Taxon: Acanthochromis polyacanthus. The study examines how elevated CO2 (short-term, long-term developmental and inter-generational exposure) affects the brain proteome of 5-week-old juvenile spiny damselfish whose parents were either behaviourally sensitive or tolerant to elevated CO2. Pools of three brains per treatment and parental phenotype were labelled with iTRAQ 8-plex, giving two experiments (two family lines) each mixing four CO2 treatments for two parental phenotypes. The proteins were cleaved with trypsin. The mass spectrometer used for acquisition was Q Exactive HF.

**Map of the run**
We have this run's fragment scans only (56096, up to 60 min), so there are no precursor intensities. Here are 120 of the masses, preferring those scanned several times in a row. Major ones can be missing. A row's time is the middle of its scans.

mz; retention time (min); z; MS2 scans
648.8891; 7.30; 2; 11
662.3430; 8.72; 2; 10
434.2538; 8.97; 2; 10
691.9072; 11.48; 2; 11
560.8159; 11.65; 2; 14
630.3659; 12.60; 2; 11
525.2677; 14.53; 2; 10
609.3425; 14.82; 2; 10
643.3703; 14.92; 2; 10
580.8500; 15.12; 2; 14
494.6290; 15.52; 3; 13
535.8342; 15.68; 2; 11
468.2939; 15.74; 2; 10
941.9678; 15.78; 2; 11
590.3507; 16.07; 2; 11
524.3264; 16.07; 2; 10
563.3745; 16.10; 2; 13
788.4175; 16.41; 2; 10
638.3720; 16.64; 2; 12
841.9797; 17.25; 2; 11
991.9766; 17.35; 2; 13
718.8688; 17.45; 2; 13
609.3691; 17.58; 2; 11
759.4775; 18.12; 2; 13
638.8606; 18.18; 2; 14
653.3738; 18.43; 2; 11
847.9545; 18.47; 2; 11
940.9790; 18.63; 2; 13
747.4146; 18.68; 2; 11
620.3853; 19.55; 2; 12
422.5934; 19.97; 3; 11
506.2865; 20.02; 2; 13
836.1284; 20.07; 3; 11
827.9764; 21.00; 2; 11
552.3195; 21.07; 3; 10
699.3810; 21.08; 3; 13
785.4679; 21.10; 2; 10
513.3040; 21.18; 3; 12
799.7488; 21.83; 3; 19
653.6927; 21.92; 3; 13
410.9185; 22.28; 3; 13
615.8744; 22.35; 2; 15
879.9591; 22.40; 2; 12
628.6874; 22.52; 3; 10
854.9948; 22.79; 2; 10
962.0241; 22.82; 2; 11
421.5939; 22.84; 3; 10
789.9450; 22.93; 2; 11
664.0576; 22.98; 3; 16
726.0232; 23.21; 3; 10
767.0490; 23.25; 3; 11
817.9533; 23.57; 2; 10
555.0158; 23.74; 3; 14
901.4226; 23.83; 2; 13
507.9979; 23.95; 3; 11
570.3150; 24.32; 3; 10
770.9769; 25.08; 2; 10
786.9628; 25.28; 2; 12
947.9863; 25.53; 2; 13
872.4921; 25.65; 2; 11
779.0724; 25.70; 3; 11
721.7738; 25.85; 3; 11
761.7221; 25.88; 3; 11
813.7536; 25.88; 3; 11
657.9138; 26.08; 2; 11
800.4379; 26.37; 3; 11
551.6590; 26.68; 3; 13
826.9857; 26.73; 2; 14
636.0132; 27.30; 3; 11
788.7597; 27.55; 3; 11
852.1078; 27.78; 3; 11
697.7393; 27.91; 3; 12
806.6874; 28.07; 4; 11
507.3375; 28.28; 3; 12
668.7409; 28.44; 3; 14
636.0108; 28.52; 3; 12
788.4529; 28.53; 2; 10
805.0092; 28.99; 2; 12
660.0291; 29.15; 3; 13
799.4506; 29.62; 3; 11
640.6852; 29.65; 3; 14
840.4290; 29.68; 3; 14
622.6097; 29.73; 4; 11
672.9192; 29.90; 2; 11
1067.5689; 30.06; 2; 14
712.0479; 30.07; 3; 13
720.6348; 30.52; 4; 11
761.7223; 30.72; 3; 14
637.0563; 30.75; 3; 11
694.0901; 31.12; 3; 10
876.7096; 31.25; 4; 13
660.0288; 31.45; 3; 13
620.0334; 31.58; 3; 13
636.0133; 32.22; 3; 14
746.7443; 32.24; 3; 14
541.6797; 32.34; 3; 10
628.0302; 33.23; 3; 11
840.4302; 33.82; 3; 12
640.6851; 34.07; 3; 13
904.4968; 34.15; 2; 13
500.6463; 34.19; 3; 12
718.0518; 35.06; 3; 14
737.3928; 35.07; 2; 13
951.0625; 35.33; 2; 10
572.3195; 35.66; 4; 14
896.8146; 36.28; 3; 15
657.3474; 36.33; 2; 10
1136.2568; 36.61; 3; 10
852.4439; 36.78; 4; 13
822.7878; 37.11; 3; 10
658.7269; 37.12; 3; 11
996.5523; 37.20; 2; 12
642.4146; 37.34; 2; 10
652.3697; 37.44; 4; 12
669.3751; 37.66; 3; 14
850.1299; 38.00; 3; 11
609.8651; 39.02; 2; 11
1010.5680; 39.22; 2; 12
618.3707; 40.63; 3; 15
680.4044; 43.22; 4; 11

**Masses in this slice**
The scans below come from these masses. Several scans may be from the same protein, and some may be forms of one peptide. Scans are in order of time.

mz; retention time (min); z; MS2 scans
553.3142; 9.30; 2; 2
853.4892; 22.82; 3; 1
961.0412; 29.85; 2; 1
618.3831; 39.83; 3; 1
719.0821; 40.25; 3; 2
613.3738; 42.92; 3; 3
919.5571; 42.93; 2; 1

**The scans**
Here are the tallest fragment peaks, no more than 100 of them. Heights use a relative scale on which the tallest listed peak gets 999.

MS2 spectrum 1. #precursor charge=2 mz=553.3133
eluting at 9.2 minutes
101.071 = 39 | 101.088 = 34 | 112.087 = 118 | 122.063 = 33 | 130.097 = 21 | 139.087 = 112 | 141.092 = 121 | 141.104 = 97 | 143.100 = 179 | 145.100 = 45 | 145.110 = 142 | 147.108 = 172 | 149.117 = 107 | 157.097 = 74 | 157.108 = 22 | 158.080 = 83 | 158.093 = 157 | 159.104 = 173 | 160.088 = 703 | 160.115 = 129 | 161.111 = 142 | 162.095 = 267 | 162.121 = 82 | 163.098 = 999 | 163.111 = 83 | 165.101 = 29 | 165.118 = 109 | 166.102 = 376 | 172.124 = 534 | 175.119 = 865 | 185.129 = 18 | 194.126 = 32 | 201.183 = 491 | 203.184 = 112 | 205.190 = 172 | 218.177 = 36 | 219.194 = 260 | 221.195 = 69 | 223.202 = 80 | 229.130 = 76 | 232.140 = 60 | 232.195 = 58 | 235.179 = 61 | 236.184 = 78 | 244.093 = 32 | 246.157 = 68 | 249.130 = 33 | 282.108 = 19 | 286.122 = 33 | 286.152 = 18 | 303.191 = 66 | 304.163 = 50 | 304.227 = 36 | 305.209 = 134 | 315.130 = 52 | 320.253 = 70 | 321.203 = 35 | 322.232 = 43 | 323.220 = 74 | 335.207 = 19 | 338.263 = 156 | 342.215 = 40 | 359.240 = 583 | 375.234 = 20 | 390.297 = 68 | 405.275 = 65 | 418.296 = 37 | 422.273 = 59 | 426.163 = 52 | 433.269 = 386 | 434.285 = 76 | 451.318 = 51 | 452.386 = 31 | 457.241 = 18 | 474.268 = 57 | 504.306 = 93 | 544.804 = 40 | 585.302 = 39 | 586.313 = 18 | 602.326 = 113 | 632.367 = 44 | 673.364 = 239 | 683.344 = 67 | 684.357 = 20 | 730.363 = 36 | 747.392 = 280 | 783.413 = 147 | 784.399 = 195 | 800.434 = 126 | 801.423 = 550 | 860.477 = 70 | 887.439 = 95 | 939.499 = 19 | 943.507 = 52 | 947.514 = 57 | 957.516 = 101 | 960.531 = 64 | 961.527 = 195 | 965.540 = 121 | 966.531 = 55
Explained peaks: 101.071 = Q immonium, 112.087 = R-NH3 immonium, 157.108 = y1-H2O, 158.093 = y1-NH3, 175.119 = y1, 229.130 = y2-NH3, 246.157 = y2, 315.130 = AQD internal, 342.215 = y3-NH3, 359.240 = y3, 405.275 = a1, 433.269 = b1, 457.241 = y4-NH3, 474.268 = y4, 504.306 = b2, 544.804 = precursor-NH3^2, 585.302 = y5-NH3, 602.326 = y5, 632.367 = b3, 673.364 = y6, 730.363 = b4-NH3, 747.392 = b4, 860.477 = b5
ID: [+304.2054]-QAQDLAR [highly likely, 90%]
Source protein: GTPase KRas (A0A3Q1HLU3)

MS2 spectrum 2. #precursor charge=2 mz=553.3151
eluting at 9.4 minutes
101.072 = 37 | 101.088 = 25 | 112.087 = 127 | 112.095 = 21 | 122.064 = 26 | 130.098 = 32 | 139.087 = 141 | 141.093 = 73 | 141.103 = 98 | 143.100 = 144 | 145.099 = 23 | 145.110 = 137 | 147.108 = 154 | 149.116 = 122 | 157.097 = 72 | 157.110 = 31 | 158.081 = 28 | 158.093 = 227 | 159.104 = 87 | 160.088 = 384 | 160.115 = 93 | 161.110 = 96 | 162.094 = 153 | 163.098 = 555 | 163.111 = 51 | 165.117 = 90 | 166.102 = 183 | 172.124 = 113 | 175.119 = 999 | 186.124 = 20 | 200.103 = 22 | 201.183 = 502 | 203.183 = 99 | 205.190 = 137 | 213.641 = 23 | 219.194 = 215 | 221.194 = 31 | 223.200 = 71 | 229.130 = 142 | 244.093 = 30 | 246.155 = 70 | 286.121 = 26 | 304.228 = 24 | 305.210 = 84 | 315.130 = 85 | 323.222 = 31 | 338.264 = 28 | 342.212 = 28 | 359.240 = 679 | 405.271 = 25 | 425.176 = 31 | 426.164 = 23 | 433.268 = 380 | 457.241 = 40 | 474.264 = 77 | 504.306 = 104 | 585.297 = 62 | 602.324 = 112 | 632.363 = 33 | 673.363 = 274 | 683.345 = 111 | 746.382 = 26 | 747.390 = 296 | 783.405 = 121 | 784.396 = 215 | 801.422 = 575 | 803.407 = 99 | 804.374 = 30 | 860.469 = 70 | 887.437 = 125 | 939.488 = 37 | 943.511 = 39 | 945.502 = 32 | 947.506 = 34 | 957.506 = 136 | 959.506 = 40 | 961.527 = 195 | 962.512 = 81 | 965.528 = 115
The same precursor as scan 1 and at about the same time. Shared peaks include scan 1's b4, b5, y1, y2, y3, y4, y5 and y6.
Explained peaks: 101.072 = Q immonium, 112.087 = R-NH3 immonium, 158.093 = y1-NH3, 175.119 = y1, 229.130 = y2-NH3, 246.155 = y2, 305.210 = cleaved tag, 315.130 = AQD internal, 342.212 = y3-NH3, 359.240 = y3, 405.271 = a1, 433.268 = b1, 457.241 = y4-NH3, 474.264 = y4, 504.306 = b2, 585.297 = y5-NH3, 602.324 = y5, 632.363 = b3, 673.363 = y6, 747.390 = b4, 860.469 = b5
ID: [+304.2054]-QAQDLAR [almost certain, 99%]
Source protein: GTPase KRas (A0A3Q1HLU3)

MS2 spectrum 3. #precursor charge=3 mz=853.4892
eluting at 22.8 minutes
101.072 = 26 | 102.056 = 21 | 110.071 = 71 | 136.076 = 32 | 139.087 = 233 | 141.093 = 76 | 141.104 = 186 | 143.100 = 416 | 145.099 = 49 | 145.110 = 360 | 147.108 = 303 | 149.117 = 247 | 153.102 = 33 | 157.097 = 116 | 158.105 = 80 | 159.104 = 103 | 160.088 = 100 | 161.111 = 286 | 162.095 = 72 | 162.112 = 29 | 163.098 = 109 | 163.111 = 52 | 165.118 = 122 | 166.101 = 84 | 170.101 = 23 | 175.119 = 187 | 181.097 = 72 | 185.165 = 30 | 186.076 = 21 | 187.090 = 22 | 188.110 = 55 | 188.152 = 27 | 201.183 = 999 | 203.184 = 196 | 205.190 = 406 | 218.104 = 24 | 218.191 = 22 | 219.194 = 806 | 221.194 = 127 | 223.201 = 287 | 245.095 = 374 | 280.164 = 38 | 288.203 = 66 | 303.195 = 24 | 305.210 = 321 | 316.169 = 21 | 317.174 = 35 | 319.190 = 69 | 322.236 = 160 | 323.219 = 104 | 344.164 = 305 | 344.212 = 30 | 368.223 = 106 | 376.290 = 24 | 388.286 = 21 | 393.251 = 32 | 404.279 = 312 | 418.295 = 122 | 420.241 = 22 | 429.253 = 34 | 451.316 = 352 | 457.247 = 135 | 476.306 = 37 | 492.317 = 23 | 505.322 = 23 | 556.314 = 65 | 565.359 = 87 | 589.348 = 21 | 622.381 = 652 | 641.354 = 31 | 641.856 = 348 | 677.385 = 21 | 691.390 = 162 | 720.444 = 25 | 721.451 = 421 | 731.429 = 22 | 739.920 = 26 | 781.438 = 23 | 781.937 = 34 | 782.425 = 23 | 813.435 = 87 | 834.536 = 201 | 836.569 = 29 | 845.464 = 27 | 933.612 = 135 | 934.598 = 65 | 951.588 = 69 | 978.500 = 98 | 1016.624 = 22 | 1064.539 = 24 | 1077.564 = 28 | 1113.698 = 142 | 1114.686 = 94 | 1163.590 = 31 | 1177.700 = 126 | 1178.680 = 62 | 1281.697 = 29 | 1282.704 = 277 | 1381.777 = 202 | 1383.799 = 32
Explained peaks: 102.056 = E immonium, 305.210 = cleaved tag, 344.164 = VPM[+15.9949] internal, 404.279 = b1, 451.316 = y1, 457.247 = PM[+15.9949]VL internal, 476.306 = b3^2, 556.314 = PM[+15.9949]VLV internal, 565.359 = y2, 589.348 = y8^2, 622.381 = y3, 641.856 = b6^2, 691.390 = b7^2, 721.451 = y4, 739.920 = b8^2, 813.435 = b9^2, 834.536 = y5, 836.569 = b2, 1177.700 = y8, 1282.704 = b6, 1381.777 = b7
ID: [+304.2054]-VK[+304.2054]DSEDVPM[+15.9949]VLVGNK[+304.2054] [almost certain, 99%]
Source protein: GTPase KRas (A0A3Q1HLU3)

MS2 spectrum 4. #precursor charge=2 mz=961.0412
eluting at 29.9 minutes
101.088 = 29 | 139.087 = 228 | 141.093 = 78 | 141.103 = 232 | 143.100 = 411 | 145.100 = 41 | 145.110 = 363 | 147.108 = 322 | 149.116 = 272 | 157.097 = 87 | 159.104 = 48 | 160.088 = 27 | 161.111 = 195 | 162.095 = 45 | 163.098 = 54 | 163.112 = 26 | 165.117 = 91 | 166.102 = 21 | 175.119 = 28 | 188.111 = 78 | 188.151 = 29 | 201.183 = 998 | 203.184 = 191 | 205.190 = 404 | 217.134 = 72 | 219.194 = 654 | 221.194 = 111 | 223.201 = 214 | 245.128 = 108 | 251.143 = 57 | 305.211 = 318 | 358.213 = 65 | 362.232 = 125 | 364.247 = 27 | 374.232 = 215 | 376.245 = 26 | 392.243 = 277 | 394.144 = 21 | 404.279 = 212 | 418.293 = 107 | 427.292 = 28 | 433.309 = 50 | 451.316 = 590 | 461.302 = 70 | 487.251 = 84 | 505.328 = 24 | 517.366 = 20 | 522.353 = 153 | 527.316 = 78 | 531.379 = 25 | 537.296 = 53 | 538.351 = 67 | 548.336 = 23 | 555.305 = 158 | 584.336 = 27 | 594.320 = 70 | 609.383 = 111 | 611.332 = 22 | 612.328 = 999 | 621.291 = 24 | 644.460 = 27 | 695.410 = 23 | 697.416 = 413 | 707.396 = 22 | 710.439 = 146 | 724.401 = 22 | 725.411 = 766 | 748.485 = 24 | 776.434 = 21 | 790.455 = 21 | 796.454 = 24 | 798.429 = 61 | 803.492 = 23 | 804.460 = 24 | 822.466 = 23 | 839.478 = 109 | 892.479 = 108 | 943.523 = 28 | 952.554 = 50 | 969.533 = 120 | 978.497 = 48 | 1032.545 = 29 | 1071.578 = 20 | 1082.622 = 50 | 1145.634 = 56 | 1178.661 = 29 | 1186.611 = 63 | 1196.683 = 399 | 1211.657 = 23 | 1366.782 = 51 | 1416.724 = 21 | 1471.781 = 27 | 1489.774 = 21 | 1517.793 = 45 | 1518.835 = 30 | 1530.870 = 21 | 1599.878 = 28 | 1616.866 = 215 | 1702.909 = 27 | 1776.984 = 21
Explained peaks: 305.211 = cleaved tag, 358.213 = IPF internal, 364.247 = a1, 392.243 = b1, 433.309 = y1-H2O, 451.316 = y1, 487.251 = PFIE internal, 505.328 = y2-NH3, 522.353 = y2, 527.316 = a2, 537.296 = b2-H2O, 555.305 = b2, 584.336 = a3, 594.320 = b3-H2O, 609.383 = y3, 612.328 = b3, 697.416 = a4, 707.396 = b4-H2O, 710.439 = y4, 725.411 = b4, 804.460 = b5-H2O, 822.466 = b5, 839.478 = y5, 952.554 = y6, 969.533 = b6, 1082.622 = b7, 1178.661 = y8-H2O, 1196.683 = y8, 1211.657 = b8, 1366.782 = y10
ID: [+304.2054]-SYGIPFIETSAK[+304.2054] [highly likely, 90%]
Source protein: GTPase KRas (A0A3Q1HLU3)

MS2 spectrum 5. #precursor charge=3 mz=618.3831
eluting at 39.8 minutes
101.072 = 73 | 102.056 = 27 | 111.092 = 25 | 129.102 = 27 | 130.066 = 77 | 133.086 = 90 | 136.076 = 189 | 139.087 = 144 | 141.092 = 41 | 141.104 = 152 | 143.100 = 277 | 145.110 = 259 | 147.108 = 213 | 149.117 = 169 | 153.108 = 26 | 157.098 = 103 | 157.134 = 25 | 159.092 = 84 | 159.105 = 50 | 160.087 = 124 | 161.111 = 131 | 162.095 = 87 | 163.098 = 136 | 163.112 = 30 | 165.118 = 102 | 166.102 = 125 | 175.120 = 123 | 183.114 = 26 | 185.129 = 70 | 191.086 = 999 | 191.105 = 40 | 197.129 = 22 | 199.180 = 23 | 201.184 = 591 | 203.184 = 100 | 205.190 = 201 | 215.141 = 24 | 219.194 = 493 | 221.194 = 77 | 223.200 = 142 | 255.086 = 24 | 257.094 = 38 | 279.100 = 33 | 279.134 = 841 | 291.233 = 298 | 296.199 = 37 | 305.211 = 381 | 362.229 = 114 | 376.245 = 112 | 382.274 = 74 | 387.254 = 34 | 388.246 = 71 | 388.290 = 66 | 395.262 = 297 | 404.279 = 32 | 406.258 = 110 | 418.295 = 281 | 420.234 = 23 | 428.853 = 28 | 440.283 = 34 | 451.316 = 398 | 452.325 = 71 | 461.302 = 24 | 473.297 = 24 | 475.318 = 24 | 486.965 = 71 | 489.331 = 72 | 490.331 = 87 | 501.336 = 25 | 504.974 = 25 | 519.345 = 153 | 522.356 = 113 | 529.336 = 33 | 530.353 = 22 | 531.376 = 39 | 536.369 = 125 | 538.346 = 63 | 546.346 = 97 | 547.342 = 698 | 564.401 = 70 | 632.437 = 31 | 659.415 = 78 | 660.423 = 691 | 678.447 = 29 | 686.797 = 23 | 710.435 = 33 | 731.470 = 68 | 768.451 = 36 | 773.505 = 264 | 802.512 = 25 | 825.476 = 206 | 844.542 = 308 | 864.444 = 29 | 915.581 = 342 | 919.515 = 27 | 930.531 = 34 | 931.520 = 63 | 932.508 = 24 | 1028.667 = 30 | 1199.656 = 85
Explained peaks: 102.056 = E immonium, 136.076 = Y immonium, 279.134 = y2, 305.211 = cleaved tag, 418.295 = b1, 519.345 = a2, 547.342 = b2, 660.423 = b3, 768.451 = y4, 773.505 = b4, 825.476 = y5, 844.542 = b5, 915.581 = b6, 1028.667 = b7
ID: [+304.2054]-LEILAAIGGK[+304.2054]PY [almost certain, 99%]
Source protein: Coiled-coil-helix-coiled-coil-helix domain-containing protein 7 (A0A3Q1G7P3)

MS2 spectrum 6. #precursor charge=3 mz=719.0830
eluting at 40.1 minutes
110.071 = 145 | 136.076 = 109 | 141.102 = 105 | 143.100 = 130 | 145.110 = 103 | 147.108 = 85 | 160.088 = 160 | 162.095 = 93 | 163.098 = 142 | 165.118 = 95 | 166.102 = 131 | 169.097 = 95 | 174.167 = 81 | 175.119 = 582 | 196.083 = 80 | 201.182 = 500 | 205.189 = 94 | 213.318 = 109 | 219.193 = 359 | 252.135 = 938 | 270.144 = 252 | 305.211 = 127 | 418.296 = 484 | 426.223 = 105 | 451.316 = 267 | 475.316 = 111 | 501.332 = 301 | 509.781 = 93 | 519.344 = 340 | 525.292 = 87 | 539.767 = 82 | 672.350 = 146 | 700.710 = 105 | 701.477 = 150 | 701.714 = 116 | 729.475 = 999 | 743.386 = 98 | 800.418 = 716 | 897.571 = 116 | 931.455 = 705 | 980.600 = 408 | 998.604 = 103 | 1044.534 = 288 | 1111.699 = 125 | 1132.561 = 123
Explained peaks: 110.071 = H immonium, 141.102 = PA-CO internal, 169.097 = PA internal, 175.119 = y1, 252.135 = PAT-H2O internal, 270.144 = PAT internal, 305.211 = cleaved tag, 418.296 = b1, 426.223 = y3, 501.332 = b2-H2O, 519.344 = b2, 525.292 = y4, 672.350 = y5, 729.475 = b4, 743.386 = y6, 800.418 = y7, 897.571 = b6, 931.455 = y8, 980.600 = b7-H2O, 998.604 = b7, 1044.534 = y9, 1111.699 = b8
ID: [+304.2054]-LTPLPATLIMGAFVNHR [almost certain, 99%]
Source protein: Translocase of outer mitochondrial membrane 40 like (A0A3Q1ETV2)

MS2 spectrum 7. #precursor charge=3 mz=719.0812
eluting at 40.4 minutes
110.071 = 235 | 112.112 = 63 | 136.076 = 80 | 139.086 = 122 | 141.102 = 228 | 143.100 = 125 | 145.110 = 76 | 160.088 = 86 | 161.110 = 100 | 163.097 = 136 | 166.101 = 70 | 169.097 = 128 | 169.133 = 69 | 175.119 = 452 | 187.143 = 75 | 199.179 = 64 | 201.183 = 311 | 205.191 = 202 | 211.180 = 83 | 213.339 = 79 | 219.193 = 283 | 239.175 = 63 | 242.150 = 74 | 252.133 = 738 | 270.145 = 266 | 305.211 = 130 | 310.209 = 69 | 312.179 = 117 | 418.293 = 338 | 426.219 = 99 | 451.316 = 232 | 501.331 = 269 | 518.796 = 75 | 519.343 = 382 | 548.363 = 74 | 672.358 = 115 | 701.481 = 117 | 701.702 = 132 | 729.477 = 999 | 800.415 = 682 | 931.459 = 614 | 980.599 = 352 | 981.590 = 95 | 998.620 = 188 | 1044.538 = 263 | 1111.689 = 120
The same precursor as scan 6 and at about the same time. The peaks in common include scan 6's b7, b8, y1, y3, y5, y7, y8 and y9.
Explained peaks: 110.071 = H immonium, 141.102 = PA-CO internal, 169.097 = PA internal, 175.119 = y1, 252.133 = PAT-H2O internal, 270.145 = PAT internal, 305.211 = cleaved tag, 312.179 = y2, 418.293 = b1, 426.219 = y3, 501.331 = b2-H2O, 519.343 = b2, 672.358 = y5, 701.481 = a4, 729.477 = b4, 800.415 = y7, 931.459 = y8, 980.599 = b7-H2O, 998.620 = b7, 1044.538 = y9, 1111.689 = b8
ID: [+304.2054]-LTPLPATLIMGAFVNHR [almost certain, 99%]
Source protein: Translocase of outer mitochondrial membrane 40 like (A0A3Q1ETV2)

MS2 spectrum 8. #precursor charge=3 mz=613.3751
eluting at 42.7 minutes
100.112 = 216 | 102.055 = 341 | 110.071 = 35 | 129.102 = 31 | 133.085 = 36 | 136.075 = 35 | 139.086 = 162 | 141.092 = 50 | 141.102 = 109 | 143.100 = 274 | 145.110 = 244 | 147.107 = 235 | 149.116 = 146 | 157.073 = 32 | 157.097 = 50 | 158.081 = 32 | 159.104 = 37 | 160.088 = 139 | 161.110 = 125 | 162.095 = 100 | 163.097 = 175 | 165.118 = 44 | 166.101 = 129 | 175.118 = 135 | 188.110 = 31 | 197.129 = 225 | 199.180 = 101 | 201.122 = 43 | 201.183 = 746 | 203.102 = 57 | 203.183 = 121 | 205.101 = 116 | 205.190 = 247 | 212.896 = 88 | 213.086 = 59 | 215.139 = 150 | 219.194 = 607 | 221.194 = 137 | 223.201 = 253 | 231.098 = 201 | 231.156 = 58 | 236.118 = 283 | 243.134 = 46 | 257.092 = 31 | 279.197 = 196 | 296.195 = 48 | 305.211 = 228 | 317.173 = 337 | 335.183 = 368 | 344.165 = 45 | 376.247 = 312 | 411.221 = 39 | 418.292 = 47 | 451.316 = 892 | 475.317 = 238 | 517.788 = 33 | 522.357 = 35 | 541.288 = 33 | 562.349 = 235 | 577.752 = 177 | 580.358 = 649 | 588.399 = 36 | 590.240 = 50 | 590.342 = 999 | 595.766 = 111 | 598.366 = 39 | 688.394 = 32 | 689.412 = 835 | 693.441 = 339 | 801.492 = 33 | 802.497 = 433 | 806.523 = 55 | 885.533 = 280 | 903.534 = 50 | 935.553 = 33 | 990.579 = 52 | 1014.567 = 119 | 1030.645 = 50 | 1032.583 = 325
Explained peaks: 102.055 = E immonium, 197.129 = IT-H2O internal, 203.102 = TE-CO internal, 213.086 = TE-H2O internal, 215.139 = IT internal, 231.098 = TE internal, 243.134 = EL internal, 305.211 = cleaved tag, 376.247 = b1, 451.316 = y1, 475.317 = b2, 562.349 = a3, 580.358 = y2, 590.342 = b3, 689.412 = b4, 693.441 = y3, 802.497 = b5, 806.523 = y4, 885.533 = b6-H2O, 903.534 = b6, 1014.567 = b7-H2O, 1032.583 = b7
ID: [+304.2054]-AVDVITELLEK[+304.2054] [almost certain, 99%]
Source protein: Secernin 3 (A0A3Q1F5J8)

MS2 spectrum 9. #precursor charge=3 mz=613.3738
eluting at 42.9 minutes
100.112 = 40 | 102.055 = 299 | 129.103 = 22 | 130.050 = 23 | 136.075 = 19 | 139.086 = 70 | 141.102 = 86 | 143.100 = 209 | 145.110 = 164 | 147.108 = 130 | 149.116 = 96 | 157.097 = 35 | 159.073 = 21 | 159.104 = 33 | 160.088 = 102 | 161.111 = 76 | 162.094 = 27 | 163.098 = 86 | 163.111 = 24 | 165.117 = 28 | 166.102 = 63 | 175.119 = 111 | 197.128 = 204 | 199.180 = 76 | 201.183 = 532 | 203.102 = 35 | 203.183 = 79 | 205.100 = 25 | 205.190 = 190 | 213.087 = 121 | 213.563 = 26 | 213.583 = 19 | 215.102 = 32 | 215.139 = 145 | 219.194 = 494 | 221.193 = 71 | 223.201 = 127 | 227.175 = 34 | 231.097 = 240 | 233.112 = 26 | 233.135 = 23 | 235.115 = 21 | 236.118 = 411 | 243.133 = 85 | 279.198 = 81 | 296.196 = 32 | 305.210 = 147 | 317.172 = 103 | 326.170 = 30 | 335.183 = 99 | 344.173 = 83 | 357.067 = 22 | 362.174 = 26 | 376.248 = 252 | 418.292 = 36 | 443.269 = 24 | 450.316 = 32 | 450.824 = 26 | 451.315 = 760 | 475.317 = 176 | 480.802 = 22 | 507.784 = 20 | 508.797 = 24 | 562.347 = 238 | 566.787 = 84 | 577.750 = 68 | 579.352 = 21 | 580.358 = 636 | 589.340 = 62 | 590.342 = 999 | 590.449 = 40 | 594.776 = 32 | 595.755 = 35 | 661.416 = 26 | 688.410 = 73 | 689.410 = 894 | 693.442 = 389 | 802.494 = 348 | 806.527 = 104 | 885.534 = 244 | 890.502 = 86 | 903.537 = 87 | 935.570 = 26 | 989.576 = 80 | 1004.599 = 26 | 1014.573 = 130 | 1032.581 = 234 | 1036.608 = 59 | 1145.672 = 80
Same precursor as scan 8 and at about the same time. Recurring here: that scan's b4, b5, b6, b7, y1, y2, y3 and y4.
Explained peaks: 102.055 = E immonium, 197.128 = IT-H2O internal, 199.180 = LL-CO internal, 203.102 = TE-CO internal, 213.087 = TE-H2O internal, 215.102 = VD internal, 215.139 = IT internal, 227.175 = LL internal, 231.097 = TE internal, 243.133 = EL internal, 305.210 = cleaved tag, 376.248 = b1, 451.315 = y1, 475.317 = b2, 562.347 = a3, 580.358 = y2, 590.342 = b3, 661.416 = a4, 689.410 = b4, 693.442 = y3, 802.494 = b5, 806.527 = y4, 885.534 = b6-H2O, 903.537 = b6, 935.570 = y5, 1014.573 = b7-H2O, 1032.581 = b7, 1036.608 = y6, 1145.672 = b8
ID: [+304.2054]-AVDVITELLEK[+304.2054] [almost certain, 99%]
Source protein: Secernin 3 (A0A3Q1F5J8)

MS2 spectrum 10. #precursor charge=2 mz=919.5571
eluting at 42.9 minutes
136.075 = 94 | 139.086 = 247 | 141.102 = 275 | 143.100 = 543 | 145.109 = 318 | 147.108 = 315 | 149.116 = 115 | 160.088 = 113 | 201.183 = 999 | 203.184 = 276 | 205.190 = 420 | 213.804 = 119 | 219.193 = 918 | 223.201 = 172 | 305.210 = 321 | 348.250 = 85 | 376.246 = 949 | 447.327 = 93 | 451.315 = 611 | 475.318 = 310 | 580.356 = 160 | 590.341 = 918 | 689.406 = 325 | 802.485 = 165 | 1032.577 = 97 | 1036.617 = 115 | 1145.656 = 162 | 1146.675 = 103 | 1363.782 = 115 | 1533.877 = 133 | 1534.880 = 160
The same neutral mass as scan 9, at another charge and at about the same time. Recurring here: scan 9's b3, b4, b5, b7, b8, y1, y2 and y6.
Explained peaks: 305.210 = cleaved tag, 348.250 = a1, 376.246 = b1, 447.327 = a2, 451.315 = y1, 475.318 = b2, 580.356 = y2, 590.341 = b3, 689.406 = b4, 802.485 = b5, 1032.577 = b7, 1036.617 = y6, 1145.656 = b8, 1363.782 = y9
ID: [+304.2054]-AVDVITELLEK[+304.2054] [almost certain, 99%]
Source protein: Secernin 3 (A0A3Q1F5J8)

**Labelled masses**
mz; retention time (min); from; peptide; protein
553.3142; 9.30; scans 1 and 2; [+304.2054]-QAQDLAR; GTPase KRas (A0A3Q1HLU3)
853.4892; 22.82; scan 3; [+304.2054]-VK[+304.2054]DSEDVPM[+15.9949]VLVGNK[+304.2054]; GTPase KRas (A0A3Q1HLU3)
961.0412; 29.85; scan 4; [+304.2054]-SYGIPFIETSAK[+304.2054]; GTPase KRas (A0A3Q1HLU3)
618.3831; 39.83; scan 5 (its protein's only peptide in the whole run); [+304.2054]-LEILAAIGGK[+304.2054]PY; Coiled-coil-helix-coiled-coil-helix domain-containing protein 7 (A0A3Q1G7P3) (rests on one peptide)
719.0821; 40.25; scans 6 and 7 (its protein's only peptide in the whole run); [+304.2054]-LTPLPATLIMGAFVNHR; Translocase of outer mitochondrial membrane 40 like (A0A3Q1ETV2) (rests on one peptide)
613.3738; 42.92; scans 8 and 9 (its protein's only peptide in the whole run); [+304.2054]-AVDVITELLEK[+304.2054]; Secernin 3 (A0A3Q1F5J8) (rests on one peptide)
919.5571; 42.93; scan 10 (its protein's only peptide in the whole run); [+304.2054]-AVDVITELLEK[+304.2054]; Secernin 3 (A0A3Q1F5J8) (rests on one peptide)

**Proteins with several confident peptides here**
- Scans 1, 2, 3 and 4: 3 peptides of GTPase KRas (A0A3Q1HLU3). These scans cover residues 103-117 and 129-147 of its 189 residues.